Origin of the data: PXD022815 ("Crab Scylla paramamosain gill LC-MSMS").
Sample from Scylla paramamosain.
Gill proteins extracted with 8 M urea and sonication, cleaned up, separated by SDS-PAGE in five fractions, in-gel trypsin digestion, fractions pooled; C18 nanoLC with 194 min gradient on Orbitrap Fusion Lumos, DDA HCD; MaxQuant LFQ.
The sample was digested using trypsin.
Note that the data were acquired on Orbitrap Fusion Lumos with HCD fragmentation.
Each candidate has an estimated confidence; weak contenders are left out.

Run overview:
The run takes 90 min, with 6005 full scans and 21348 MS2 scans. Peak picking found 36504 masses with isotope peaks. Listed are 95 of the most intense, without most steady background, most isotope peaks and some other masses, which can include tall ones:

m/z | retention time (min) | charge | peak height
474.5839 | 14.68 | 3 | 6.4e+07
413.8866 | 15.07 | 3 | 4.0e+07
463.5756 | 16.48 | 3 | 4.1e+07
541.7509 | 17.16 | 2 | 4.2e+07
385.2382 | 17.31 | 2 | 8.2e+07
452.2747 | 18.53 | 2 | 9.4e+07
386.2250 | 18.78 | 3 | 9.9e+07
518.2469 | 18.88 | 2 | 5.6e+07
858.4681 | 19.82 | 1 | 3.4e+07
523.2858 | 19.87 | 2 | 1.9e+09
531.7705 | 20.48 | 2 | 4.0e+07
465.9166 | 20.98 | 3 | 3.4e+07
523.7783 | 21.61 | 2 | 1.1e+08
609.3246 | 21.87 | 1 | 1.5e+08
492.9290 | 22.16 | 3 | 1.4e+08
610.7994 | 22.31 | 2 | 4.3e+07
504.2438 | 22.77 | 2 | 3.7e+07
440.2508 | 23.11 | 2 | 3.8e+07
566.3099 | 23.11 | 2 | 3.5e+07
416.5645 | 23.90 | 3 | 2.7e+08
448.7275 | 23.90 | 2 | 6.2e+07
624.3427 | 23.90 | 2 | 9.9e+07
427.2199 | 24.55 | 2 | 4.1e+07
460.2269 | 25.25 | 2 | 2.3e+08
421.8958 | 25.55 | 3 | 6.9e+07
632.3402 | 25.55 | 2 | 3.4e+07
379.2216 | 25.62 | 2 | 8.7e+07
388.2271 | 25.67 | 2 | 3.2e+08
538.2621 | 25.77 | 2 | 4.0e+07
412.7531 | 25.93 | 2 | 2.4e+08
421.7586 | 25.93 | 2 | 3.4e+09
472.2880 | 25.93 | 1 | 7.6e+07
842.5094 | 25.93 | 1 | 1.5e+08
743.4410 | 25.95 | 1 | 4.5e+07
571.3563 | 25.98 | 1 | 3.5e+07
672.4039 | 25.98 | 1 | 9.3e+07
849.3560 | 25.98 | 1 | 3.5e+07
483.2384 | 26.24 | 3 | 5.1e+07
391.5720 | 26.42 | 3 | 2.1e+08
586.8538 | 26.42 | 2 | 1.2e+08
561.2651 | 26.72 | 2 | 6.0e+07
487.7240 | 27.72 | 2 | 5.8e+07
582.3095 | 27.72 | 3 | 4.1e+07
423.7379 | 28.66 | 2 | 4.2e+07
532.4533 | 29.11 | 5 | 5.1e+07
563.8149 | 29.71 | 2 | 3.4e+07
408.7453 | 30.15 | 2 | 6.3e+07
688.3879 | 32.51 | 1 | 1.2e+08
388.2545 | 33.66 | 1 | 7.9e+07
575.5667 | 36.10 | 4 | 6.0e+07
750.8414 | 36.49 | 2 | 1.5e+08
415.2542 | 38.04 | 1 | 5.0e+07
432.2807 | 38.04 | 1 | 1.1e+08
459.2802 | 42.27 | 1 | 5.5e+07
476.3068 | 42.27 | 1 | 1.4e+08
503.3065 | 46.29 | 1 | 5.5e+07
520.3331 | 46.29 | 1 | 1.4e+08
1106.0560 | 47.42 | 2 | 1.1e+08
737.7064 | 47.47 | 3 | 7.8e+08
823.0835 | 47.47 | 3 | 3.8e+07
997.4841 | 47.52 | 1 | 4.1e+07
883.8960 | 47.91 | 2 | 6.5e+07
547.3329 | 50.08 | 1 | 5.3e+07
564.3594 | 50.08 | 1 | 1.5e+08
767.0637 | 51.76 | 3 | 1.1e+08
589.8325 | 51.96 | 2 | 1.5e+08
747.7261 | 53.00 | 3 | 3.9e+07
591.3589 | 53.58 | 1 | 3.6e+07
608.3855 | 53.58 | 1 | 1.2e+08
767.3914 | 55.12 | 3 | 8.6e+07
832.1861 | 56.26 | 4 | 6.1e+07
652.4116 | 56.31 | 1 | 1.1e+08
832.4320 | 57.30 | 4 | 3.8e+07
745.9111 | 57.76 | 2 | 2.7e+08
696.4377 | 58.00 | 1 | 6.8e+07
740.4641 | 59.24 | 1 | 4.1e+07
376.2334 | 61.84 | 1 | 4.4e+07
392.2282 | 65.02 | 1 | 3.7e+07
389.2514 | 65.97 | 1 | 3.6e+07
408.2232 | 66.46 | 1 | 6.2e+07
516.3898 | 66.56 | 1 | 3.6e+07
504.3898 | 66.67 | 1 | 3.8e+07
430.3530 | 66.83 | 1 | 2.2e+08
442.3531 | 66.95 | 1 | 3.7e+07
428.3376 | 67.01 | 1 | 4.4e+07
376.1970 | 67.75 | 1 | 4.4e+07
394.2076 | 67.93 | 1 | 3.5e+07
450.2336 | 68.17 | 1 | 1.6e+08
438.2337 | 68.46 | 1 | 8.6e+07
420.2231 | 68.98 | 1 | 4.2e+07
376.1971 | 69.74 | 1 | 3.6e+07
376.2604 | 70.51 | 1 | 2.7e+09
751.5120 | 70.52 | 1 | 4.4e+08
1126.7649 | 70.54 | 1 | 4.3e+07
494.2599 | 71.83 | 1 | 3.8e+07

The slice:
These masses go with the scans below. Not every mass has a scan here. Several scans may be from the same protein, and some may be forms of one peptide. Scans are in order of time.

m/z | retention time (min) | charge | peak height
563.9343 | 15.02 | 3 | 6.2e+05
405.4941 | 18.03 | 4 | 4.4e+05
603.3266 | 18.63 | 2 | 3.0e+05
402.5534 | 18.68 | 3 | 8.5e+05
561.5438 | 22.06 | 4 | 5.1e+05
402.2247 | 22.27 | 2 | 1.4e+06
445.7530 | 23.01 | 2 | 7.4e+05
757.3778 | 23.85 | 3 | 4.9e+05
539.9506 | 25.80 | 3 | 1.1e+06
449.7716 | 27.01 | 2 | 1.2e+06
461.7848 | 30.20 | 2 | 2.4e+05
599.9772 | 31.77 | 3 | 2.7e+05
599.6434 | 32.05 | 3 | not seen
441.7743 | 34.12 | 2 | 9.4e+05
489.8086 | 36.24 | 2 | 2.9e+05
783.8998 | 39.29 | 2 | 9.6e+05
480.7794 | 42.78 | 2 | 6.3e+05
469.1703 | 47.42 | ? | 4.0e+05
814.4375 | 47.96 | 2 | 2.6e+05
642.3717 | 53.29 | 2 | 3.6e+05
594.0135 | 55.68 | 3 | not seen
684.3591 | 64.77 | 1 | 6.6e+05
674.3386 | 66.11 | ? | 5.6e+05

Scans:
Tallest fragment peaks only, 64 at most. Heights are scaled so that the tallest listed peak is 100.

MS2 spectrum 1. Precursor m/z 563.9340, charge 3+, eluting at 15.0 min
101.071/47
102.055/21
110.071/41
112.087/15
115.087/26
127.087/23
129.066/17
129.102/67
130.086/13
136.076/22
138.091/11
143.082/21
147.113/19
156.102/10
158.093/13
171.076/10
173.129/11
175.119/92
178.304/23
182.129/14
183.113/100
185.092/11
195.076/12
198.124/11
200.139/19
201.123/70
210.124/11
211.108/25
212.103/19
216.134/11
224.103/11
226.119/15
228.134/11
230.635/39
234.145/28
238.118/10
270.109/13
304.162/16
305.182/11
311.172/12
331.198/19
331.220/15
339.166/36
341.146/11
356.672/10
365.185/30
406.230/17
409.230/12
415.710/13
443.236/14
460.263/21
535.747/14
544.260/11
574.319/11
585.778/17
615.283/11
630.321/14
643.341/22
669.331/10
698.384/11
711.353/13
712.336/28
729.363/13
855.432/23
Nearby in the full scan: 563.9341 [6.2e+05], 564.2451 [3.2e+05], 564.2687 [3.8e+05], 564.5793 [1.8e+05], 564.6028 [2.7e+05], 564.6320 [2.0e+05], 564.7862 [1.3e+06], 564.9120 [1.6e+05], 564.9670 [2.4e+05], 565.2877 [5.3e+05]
Proposed sequence: EVQVM[+15.9949]QETPGDERR, 90%
Annotation:
mz,ion
101.07,Q immonium
102.06,a1
112.09,R-17 immonium
158.09,y1-17
175.12,y1
201.12,a2
211.11,b2-18
230.64,y3^2+
270.11,internal PGD
331.22,y2
339.17,b3-18
356.67,y6-17^2+
365.19,y6^2+
415.71,y7^2+
443.24,y3-17
460.26,y3
535.75,y9-17^2+
544.26,y9^2+
615.28,y5-17
711.35,y6-18
712.34,y6-17
729.36,y6

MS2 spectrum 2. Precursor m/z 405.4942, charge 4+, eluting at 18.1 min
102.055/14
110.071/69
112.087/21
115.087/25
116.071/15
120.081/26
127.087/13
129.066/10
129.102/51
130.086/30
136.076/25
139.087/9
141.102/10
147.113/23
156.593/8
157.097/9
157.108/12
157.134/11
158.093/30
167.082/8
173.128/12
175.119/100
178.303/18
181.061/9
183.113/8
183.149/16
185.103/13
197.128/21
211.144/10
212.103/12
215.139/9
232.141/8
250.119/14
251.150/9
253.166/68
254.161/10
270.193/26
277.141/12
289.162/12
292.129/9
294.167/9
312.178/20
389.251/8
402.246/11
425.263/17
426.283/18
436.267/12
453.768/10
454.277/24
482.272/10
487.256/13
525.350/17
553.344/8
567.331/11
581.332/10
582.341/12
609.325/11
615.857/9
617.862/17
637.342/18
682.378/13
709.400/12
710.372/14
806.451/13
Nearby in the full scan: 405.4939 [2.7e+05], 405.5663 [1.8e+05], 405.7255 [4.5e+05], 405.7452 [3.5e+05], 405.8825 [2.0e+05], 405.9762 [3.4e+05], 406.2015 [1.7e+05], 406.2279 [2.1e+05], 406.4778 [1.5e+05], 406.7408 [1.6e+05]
Proposed sequence: IRPSVTHRPFAPIK, 90%
Annotation:
mz,ion
110.07,H immonium
112.09,R-17 immonium
120.08,F immonium
127.09,b2-17^2+
129.10,y1-18
130.09,y1-17
147.11,y1
175.12,b3-18^2+
253.17,b2-17
270.19,b2
426.28,a4
436.27,b4-18
454.28,b4
525.35,a5
553.34,b5
617.86,y11-18^2+

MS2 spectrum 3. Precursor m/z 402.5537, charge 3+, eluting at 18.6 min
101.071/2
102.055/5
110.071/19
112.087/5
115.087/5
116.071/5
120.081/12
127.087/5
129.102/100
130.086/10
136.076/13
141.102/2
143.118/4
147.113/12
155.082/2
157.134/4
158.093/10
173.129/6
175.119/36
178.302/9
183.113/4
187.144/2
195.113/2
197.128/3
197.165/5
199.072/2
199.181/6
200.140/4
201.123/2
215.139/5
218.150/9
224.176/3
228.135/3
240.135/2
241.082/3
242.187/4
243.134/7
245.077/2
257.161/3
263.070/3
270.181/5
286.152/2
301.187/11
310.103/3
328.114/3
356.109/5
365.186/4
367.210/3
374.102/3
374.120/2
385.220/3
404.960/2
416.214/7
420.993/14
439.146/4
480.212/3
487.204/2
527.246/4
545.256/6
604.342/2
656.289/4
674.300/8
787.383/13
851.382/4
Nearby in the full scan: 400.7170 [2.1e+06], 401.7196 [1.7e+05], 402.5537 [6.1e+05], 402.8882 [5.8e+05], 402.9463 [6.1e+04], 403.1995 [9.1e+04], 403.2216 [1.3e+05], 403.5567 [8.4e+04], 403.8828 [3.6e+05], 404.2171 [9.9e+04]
Proposed sequence: IIKLEEDM[+15.9949]AK, 85%
Annotation:
mz,ion
102.06,E immonium
129.10,y1-18
130.09,y1-17
147.11,y1
199.18,a2
200.14,y2-18
201.12,y2-17
218.15,y2
301.19,y3-64
365.19,y3
416.21,y4-64
480.21,y4
545.26,y5-64
674.30,y6-64
787.38,y7-64
851.38,y7

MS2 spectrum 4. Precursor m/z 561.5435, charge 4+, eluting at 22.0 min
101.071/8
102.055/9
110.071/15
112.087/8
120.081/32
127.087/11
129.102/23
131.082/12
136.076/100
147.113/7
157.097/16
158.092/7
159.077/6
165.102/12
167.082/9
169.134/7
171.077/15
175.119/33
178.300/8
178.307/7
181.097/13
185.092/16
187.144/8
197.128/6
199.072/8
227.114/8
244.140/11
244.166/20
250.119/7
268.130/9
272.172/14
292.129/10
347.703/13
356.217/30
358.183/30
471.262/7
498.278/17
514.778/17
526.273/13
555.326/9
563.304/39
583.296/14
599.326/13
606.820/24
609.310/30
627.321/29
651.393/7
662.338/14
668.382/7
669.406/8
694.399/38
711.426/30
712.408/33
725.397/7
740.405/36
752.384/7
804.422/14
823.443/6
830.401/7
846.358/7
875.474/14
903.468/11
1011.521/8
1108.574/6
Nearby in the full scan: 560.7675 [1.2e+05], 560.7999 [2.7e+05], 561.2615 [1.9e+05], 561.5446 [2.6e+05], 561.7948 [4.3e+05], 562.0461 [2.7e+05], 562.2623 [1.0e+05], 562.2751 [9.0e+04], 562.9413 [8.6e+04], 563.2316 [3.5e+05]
Proposed sequence: SRNPATLYQSPSTEPVSRPR, 99%
Annotation:
mz,ion
101.07,Q immonium
102.06,E immonium
112.09,R-17 immonium
136.08,Y immonium
157.10,internal SP-28
158.09,y1-17
167.08,internal SP-18
169.13,internal PV-28
175.12,y1
185.09,internal SP
197.13,internal PV
227.11,b2-17
244.14,b2
272.17,y2
292.13,internal YQ
347.70,y6-17^2+
356.22,y6^2+
358.18,b3
471.26,y8^2+
498.28,y4-17
514.78,y9^2+
526.27,b5
563.30,y10^2+
599.33,a6
606.82,y11^2+
609.31,b6-18
627.32,b6
662.34,y12-17^2+
694.40,y6-17
711.43,y6
712.41,a7
740.41,b7
752.38,y13^2+
823.44,y7-17
875.47,a8
903.47,b8
1011.52,y9-17
1108.57,y10-17

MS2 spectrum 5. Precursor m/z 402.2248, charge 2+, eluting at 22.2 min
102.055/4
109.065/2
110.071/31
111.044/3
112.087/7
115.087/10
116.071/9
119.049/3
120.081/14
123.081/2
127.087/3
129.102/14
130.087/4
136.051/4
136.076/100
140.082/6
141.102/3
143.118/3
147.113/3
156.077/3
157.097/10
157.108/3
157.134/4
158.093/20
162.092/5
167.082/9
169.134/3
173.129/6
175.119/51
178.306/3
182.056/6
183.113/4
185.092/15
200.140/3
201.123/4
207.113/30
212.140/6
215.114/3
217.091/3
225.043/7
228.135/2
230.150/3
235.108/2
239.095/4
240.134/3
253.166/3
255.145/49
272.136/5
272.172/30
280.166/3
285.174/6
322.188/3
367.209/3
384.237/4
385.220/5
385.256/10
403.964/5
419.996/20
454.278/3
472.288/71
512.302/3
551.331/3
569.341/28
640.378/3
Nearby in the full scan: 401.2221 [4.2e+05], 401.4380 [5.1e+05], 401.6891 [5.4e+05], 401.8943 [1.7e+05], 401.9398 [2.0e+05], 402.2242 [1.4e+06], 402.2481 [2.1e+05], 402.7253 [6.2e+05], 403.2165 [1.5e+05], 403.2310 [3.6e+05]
Proposed sequence: YAPSIPR, 99%
Annotation:
mz,ion
112.09,R-17 immonium
136.08,Y immonium
157.10,internal PS-28
157.11,y1-18
158.09,y1-17
167.08,internal PS-18
173.13,internal SI-28
175.12,y1
183.11,internal SI-18
185.09,internal PS
201.12,internal SI
207.11,a2
228.14,y4-17^2+
235.11,b2
255.15,y2-17
272.17,y2
285.17,y5^2+
385.26,y3
454.28,y4-18
472.29,y4
551.33,y5-18
569.34,y5
640.38,y6

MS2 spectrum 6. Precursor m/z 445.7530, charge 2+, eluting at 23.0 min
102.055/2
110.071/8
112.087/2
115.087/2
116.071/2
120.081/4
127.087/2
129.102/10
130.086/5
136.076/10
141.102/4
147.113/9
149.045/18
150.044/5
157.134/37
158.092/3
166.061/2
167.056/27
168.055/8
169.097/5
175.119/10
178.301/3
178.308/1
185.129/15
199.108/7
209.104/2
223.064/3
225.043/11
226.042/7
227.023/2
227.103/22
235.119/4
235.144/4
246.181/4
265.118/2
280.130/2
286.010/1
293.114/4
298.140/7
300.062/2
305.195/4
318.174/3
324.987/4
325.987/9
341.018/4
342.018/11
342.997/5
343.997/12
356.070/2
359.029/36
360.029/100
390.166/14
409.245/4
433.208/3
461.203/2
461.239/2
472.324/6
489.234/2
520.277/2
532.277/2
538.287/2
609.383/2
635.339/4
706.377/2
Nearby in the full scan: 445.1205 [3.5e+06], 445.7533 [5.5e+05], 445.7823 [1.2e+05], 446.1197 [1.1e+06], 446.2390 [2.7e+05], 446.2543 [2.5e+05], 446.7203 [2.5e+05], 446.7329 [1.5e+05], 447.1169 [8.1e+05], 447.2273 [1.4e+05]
Proposed sequence: ALAPEYVK, 99%
Annotation:
mz,ion
102.06,E immonium
129.10,y1-18
130.09,y1-17
136.08,Y immonium
147.11,y1
157.13,a2
185.13,b2
246.18,y2
318.17,y5^2+
409.25,y3
520.28,y4-18
538.29,y4
635.34,y5
706.38,y6

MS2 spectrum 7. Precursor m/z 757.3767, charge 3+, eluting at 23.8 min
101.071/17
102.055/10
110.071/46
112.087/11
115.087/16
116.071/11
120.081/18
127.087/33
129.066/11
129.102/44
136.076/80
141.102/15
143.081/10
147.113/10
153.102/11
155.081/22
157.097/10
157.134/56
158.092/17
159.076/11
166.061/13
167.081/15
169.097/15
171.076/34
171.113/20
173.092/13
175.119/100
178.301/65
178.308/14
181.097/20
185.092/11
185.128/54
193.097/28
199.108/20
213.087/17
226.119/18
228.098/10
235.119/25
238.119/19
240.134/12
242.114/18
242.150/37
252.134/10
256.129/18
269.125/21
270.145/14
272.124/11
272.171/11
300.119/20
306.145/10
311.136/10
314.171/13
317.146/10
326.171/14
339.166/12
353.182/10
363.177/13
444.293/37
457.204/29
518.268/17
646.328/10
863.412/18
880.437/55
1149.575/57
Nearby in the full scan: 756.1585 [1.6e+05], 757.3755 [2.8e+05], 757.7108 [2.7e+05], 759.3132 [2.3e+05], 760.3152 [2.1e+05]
Proposed sequence: ALGYPTGTSTATPATPHQTNQR, 90%
Annotation:
mz,ion
101.07,Q immonium
110.07,H immonium
112.09,R-17 immonium
136.08,Y immonium
157.13,a2
158.09,y1-17
175.12,y1
185.13,b2
238.12,internal PTG-18
242.15,b3
252.13,internal ATP-18
256.13,internal PTG
270.15,internal ATP
363.18,internal PHQ
518.27,y4
646.33,y5
863.41,y7-17
880.44,y7
1149.58,y10

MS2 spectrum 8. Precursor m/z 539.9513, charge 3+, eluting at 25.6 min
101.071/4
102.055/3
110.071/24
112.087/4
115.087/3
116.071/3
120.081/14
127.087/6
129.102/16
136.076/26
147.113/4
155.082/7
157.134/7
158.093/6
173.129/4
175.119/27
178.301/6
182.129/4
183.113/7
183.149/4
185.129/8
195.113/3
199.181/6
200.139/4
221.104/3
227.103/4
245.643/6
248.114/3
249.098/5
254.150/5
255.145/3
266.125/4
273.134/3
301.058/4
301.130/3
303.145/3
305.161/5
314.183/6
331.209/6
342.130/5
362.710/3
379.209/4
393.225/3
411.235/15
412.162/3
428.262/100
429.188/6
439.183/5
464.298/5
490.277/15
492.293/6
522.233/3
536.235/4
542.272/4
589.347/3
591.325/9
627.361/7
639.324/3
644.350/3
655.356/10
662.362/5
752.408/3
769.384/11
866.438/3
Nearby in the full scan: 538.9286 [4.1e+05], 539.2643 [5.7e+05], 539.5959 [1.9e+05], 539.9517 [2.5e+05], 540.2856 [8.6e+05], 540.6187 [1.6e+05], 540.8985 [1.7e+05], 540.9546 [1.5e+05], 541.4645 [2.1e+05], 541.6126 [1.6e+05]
Proposed sequence: LLQHYPPPEDPGVR, 99%
Annotation:
mz,ion
101.07,Q immonium
102.06,E immonium
110.07,H immonium
112.09,R-17 immonium
127.09,internal PG-28
136.08,Y immonium
155.08,internal PG
158.09,y1-17
175.12,y1
195.11,internal PP
199.18,a2
227.10,internal PE
254.15,internal PGV
266.13,internal QH
273.13,internal HY-28
301.13,internal HY
314.18,y3-17
331.21,y3
342.13,internal PED
379.21,internal LQH
411.24,y4-17
428.26,y4
429.19,internal QHY
439.18,internal PPED
464.30,a4
492.29,b4
536.24,internal PPPED
542.27,internal LQHY
627.36,a5
655.36,b5
752.41,b6
769.38,y7
866.44,y8

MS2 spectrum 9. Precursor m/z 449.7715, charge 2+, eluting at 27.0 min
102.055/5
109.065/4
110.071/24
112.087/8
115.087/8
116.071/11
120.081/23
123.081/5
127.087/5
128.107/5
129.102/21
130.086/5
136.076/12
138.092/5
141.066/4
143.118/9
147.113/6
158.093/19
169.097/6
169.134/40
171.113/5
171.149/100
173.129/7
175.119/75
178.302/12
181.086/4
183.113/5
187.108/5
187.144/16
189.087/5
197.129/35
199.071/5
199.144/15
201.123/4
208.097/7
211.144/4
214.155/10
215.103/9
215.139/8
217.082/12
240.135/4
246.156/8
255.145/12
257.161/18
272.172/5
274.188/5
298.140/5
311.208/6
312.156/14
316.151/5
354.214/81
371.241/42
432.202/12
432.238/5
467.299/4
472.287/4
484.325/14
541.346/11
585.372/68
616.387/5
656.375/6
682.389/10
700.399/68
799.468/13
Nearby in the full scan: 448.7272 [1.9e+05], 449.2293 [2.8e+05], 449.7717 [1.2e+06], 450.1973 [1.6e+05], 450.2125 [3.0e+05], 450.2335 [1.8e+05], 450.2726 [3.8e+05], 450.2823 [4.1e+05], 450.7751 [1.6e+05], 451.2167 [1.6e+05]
Proposed sequence: VVDTLPVR, 99%
Annotation:
mz,ion
112.09,R-17 immonium
158.09,y1-17
169.13,internal PV-28
171.15,a2
175.12,y1
187.11,internal VD-28
187.14,internal TL-28
189.09,internal DT-28
197.13,internal PV
199.07,internal DT-18
199.14,b2
211.14,internal LP
215.10,internal VD
215.14,internal TL
217.08,internal DT
257.16,y2-17
274.19,y2
298.14,internal VDT-18
316.15,internal VDT
354.21,y3-17
371.24,y3
467.30,y4-17
484.33,y4
585.37,y5
682.39,y6-18
700.40,y6
799.47,y7

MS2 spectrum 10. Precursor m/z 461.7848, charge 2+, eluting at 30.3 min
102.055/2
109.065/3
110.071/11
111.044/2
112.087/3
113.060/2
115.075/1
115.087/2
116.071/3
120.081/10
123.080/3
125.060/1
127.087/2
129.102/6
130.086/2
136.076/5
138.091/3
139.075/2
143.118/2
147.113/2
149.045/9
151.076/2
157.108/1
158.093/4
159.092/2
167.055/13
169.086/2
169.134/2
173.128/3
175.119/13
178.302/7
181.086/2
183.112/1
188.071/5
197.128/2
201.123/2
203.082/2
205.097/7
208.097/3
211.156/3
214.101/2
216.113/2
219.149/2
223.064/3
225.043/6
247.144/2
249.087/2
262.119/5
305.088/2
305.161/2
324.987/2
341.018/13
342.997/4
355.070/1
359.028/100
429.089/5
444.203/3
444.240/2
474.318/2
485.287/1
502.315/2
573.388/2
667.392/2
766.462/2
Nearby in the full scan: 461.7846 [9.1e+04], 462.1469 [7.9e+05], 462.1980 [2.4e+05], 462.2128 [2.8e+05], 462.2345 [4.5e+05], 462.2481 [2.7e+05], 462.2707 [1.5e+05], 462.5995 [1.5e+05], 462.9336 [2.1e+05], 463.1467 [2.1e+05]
Proposed sequence: RVFVVFR, 90%
Annotation:
mz,ion
112.09,R-17 immonium
120.08,F immonium
157.11,y1-18
158.09,y1-17
175.12,y1
305.16,y2-17
474.32,a4
485.29,b4-17
502.32,b4
667.39,y5
766.46,y6

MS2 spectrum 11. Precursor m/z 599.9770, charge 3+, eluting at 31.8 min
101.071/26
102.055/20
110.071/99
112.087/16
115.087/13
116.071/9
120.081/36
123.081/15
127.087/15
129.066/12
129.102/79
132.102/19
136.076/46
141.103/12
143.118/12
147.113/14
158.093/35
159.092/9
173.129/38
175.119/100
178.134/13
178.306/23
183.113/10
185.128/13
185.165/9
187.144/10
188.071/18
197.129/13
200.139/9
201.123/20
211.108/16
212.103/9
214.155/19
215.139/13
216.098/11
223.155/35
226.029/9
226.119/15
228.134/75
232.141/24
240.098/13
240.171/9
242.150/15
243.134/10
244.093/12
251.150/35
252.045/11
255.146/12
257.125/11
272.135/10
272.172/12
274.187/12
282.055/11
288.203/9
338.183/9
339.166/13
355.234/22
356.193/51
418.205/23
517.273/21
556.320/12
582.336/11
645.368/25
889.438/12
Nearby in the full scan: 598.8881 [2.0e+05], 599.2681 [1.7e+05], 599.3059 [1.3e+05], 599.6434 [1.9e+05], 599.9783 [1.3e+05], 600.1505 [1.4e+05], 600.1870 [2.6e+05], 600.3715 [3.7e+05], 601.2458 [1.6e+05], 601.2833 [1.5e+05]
Proposed sequence: HLSISQELEDKVGEGR picked at isotope +1, 99%
Annotation:
mz,ion
101.07,Q immonium
102.06,E immonium
110.07,H immonium
112.09,R-17 immonium
158.09,y1-17
175.12,y1
223.16,a2
232.14,y2
244.09,internal GEG
251.15,b2
338.18,b3
418.21,y4
517.27,y5
645.37,y6
889.44,y8

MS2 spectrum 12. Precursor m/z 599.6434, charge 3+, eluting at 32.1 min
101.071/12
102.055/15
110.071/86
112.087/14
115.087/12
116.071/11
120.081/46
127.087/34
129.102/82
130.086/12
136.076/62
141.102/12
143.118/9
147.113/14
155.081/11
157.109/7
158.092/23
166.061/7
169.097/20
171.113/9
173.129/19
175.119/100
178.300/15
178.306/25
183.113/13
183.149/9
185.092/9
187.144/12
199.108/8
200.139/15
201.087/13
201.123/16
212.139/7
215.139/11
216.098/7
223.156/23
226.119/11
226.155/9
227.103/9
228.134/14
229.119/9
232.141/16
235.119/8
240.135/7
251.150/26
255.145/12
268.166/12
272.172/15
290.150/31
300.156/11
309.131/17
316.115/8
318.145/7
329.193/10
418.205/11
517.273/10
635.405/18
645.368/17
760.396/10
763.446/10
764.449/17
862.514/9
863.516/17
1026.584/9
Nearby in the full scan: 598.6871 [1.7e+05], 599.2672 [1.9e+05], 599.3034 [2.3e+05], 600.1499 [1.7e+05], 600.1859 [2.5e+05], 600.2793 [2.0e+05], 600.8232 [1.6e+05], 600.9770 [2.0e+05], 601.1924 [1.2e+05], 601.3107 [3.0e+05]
Proposed sequence: HLSISQELEDKVGEGR, 90%
Annotation:
mz,ion
101.07,Q immonium
102.06,E immonium
110.07,H immonium
112.09,R-17 immonium
157.11,y1-18
158.09,y1-17
175.12,y1
223.16,a2
232.14,y2
251.15,b2
418.21,y4
517.27,y5
645.37,y6
760.40,y7

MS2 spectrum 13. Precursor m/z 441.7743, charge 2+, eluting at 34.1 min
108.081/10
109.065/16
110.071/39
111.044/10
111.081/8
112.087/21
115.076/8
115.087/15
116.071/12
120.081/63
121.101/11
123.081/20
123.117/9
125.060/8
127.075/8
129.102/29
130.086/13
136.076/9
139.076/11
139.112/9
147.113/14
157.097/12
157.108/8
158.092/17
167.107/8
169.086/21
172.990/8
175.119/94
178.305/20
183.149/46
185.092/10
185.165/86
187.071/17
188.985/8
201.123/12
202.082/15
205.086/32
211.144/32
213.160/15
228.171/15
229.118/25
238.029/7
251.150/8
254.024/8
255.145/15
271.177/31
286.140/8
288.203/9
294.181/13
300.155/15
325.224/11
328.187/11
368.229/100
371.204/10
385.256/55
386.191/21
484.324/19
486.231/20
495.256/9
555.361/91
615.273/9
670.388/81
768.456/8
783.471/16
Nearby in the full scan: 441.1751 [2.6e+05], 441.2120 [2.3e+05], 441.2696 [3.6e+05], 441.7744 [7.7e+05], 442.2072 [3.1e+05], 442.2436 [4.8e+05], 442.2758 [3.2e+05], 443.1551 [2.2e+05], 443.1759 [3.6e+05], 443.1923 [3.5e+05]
Proposed sequence: VLDAVPLR, 99%
Annotation:
mz,ion
112.09,R-17 immonium
157.11,y1-18
158.09,y1-17
175.12,y1
183.15,internal PL-28
185.17,a2
187.07,internal DA
201.12,internal LD-28
211.14,internal PL
213.16,b2
229.12,internal LD
271.18,y2-17
286.14,internal DAV
288.20,y2
300.16,internal LDA
328.19,b3
368.23,y3-17
385.26,y3
484.32,y4
555.36,y5
670.39,y6
783.47,y7

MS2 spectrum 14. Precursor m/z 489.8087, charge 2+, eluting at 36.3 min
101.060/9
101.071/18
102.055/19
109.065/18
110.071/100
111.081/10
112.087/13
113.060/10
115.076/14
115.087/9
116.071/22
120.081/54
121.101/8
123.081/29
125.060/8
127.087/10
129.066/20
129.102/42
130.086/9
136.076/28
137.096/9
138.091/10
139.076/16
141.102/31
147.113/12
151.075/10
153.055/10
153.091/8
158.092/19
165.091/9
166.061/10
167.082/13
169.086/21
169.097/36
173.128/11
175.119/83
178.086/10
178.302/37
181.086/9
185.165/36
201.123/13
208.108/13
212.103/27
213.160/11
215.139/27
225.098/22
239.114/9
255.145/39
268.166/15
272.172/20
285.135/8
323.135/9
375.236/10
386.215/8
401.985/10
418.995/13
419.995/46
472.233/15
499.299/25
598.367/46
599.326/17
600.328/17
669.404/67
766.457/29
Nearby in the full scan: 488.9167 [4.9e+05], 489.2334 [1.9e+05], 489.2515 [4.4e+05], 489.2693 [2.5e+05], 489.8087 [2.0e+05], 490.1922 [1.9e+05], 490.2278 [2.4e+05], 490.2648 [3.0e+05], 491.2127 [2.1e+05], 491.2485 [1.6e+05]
Proposed sequence: VLPAVLNPR, 99%
Annotation:
mz,ion
112.09,R-17 immonium
158.09,y1-17
175.12,y1
185.17,a2
213.16,b2
255.15,y2-17
268.17,internal PAV
272.17,y2
386.22,y3
499.30,y4
598.37,y5
669.40,y6
766.46,y7

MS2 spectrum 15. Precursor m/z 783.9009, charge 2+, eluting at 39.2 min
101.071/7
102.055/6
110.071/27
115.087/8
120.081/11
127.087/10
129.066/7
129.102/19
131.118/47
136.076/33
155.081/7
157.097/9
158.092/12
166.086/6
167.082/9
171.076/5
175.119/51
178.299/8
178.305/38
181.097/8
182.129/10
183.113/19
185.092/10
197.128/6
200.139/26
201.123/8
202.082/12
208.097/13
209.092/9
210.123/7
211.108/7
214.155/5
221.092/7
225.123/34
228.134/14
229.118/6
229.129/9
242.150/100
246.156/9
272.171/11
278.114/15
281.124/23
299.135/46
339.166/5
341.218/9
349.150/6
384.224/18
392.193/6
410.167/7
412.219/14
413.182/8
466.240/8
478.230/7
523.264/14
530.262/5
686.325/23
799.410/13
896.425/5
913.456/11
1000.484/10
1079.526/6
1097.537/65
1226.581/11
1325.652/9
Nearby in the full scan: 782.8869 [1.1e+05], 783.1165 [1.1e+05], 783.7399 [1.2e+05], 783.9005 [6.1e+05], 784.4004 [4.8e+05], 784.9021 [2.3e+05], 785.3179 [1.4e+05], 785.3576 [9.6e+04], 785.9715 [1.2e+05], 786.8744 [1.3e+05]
Proposed sequence: IQVEPSNIYGGYAR, 99%
Annotation:
mz,ion
101.07,Q immonium
102.06,E immonium
136.08,Y immonium
157.10,internal PS-28
158.09,y1-17
167.08,internal PS-18
175.12,y1
185.09,internal PS
200.14,internal QV-28
201.12,internal VE-28
202.08,internal SN
211.11,internal VE-18
214.16,a2
221.09,internal YG
225.12,b2-17
228.13,internal QV
229.12,internal VE
229.13,y2-17
242.15,b2
246.16,y2
278.11,internal YGG
281.12,internal PSN-18
299.14,internal PSN
341.22,b3
349.15,internal GGYA
392.19,y3-17
412.22,internal PSNI
466.24,y4
478.23,internal SNIY
523.26,y5
686.33,y6
799.41,y7
896.43,y8-17
913.46,y8
1000.48,y9
1079.53,y10-18
1097.54,y10
1226.58,y11
1325.65,y12

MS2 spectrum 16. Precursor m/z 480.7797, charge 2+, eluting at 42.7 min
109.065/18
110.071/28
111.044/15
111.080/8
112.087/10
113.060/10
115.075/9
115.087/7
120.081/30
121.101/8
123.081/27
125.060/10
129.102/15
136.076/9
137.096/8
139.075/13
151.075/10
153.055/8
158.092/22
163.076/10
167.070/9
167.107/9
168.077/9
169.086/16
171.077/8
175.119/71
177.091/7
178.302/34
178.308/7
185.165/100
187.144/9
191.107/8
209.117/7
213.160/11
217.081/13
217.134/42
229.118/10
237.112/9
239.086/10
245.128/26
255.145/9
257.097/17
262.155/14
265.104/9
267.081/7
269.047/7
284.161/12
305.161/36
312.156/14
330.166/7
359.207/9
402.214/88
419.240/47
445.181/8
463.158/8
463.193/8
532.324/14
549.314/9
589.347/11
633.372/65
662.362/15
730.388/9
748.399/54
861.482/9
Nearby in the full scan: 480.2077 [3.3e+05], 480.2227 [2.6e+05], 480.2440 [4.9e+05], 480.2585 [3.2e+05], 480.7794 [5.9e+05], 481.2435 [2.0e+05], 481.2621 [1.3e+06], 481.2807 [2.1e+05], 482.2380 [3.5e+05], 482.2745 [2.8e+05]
Proposed sequence: VIDTLPFR, 99%
Annotation:
mz,ion
112.09,R-17 immonium
120.08,F immonium
158.09,y1-17
175.12,y1
185.17,a2
213.16,b2
217.08,internal DT
217.13,internal PF-28
229.12,internal ID
245.13,internal PF
305.16,y2-17
312.16,internal IDT-18
330.17,internal IDT
402.21,y3-17
419.24,y3
532.32,y4
633.37,y5
730.39,y6-18
748.40,y6
861.48,y7

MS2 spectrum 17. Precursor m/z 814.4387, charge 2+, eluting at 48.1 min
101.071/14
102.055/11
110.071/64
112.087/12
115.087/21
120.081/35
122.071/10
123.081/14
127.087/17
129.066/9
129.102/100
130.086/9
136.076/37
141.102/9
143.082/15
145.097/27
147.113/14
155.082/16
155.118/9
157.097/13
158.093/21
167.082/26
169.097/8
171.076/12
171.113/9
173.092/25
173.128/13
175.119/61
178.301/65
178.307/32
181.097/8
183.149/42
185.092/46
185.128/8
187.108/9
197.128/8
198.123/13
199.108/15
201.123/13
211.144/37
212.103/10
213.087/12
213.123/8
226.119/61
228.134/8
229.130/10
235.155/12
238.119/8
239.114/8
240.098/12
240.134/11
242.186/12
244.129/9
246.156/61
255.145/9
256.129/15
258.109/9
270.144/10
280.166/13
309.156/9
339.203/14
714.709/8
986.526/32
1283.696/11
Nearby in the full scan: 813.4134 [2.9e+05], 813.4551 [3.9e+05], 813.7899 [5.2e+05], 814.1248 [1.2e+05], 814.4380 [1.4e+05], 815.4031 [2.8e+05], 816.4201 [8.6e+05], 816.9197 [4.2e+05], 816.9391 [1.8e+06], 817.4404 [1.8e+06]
Proposed sequence: AATTPSLPQISSLDAR, 90%
Annotation:
mz,ion
101.07,Q immonium
112.09,R-17 immonium
115.09,a2
143.08,b2
158.09,y1-17
175.12,y1
226.12,b3-18
229.13,y2-17
244.13,b3
246.16,y2
339.20,internal LPQ
986.53,y9
1283.70,y12

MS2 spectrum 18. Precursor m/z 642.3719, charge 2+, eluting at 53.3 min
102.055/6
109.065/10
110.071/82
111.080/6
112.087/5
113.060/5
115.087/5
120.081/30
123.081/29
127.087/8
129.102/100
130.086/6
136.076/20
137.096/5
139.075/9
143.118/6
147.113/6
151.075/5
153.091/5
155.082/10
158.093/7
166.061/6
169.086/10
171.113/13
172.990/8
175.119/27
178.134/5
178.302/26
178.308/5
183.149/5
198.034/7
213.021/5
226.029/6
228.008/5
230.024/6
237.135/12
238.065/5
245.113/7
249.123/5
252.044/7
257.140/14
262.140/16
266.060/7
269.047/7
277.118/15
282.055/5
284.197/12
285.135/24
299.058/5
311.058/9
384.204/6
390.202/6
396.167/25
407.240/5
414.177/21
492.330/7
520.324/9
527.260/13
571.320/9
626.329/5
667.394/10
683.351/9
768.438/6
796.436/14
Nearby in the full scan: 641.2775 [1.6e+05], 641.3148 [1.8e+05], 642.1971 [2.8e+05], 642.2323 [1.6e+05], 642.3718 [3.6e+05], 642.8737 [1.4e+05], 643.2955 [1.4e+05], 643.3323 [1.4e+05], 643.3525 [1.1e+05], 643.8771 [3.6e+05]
Proposed sequence: LGLVHFELLKD, 98%
Annotation:
mz,ion
102.06,E immonium
110.07,H immonium
120.08,F immonium
143.12,a2
171.11,b2
245.11,y2-17
262.14,y2
284.20,b3
384.20,internal VHF
390.20,internal FEL
396.17,internal HFE-18
407.24,internal GLVH
414.18,internal HFE
492.33,a5
520.32,b5
527.26,internal HFEL
667.39,b6
768.44,a7
796.44,b7

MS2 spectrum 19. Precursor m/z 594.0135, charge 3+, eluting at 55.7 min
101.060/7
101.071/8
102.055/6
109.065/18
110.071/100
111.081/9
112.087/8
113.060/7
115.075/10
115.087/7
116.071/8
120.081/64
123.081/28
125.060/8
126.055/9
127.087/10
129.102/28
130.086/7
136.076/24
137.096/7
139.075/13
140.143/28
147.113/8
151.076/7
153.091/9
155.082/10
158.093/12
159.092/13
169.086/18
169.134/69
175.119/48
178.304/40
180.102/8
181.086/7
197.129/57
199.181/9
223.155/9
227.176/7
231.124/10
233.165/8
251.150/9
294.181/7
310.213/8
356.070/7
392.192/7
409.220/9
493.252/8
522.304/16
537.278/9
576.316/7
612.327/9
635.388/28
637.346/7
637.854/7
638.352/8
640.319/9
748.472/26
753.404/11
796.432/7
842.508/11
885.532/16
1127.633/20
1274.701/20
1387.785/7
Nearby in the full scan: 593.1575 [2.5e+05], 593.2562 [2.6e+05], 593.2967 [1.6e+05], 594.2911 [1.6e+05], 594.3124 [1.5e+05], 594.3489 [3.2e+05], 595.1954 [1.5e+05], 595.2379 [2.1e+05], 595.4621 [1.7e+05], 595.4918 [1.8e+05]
Proposed sequence: VPPVIFGGQHLILYAR, 99%
Annotation:
mz,ion
101.07,Q immonium
110.07,H immonium
112.09,R-17 immonium
120.08,F immonium
136.08,Y immonium
158.09,y1-17
169.13,a2
175.12,y1
197.13,b2
199.18,internal LI-28
223.16,internal HL-28
227.18,internal LI
251.15,internal HL
294.18,b3
310.21,internal PVI
392.19,y3-17
409.22,y3
522.30,y4
635.39,y5
637.85,y11^2+
638.35,y11^2+ iso1
748.47,y6
885.53,y7
1127.63,y10
1274.70,y11
1387.79,y12

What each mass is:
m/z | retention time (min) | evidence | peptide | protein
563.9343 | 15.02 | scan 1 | EVQVM[+15.9949]QETPGDERR | Uncharacterized protein (A0AAW0T872)
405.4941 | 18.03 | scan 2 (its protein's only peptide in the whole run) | IRPSVTHRPFAPIK | Homogentisate 1,2-dioxygenase (A0AAW0SU86) (rests on one peptide)
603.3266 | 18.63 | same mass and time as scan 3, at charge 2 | IIKLEEDM[+15.9949]AK | Protein disulfide-isomerase (A0AAW0SPC2)
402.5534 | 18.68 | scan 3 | IIKLEEDM[+15.9949]AK | Protein disulfide-isomerase (A0AAW0SPC2)
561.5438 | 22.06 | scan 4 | SRNPATLYQSPSTEPVSRPR | Uncharacterized protein (A0AAW0T872)
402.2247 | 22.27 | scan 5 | YAPSIPR | Malate dehydrogenase (A0AAW0TZ56)
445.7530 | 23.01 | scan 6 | ALAPEYVK | Protein disulfide-isomerase (A0AAW0SPC2)
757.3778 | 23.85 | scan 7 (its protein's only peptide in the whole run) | ALGYPTGTSTATPATPHQTNQR | Sec16 Sec23-binding domain-containing protein (A0AAW0V3A1) (rests on one peptide)
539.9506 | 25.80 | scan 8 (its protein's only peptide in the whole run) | LLQHYPPPEDPGVR | AP-2 complex subunit alpha (A0AAW0SLF2) (rests on one peptide)
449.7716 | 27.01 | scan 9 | VVDTLPVR | Dumpy (A0AAW0TUY6)
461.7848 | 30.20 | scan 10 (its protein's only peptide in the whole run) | RVFVVFR | Dihydropyrimidine dehydrogenase [NADP(+)] (A0AAW0SRE7) (rests on one peptide)
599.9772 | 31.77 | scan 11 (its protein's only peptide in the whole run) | HLSISQELEDKVGEGR picked at isotope +1 | G-protein-signaling modulator 2 (A0AAW0TLV3) (rests on one peptide)
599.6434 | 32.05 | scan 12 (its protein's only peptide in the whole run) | HLSISQELEDKVGEGR | G-protein-signaling modulator 2 (A0AAW0TLV3) (rests on one peptide)
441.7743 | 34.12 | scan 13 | VLDAVPLR | Dumpy (A0AAW0TUY6)
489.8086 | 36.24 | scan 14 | VLPAVLNPR | Uncharacterized protein (A0AAW0SRS4)
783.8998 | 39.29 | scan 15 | IQVEPSNIYGGYAR | Dumpy (A0AAW0TUY6)
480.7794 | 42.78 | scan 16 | VIDTLPFR | Dumpy (A0AAW0TUY6)
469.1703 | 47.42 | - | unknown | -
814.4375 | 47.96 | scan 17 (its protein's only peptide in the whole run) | AATTPSLPQISSLDAR | Dystrophin (A0AAW0SGK0) (rests on one peptide)
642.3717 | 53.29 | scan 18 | LGLVHFELLKD | Uncharacterized protein (A0AAW0SSU9)
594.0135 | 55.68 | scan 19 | VPPVIFGGQHLILYAR | Uncharacterized protein (A0AAW0SRS4)
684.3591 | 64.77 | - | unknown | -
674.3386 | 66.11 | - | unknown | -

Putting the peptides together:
- Scans 1 and 4: 2 peptides of Uncharacterized protein (O3P69_015729, A0AAW0T872). These scans cover residues 588-601 and 605-624 of its 903 residues.
- Scans 3 and 6: 2 peptides of Protein disulfide-isomerase (O3P69_013689, A0AAW0SPC2). These scans cover residues 61-68 and 317-326 of its 526 residues.
- Scans 9, 13, 15 and 16: 4 peptides of Dumpy (O3P69_017261, A0AAW0TUY6). These scans cover residues 5621-5628, 5948-5955, 6952-6959 and 7512-7525 of its 7672 residues.
- Scans 14 and 19: 2 peptides of Uncharacterized protein (O3P69_018790, A0AAW0SRS4). These scans cover residues 165-173 and 499-514 of its 546 residues.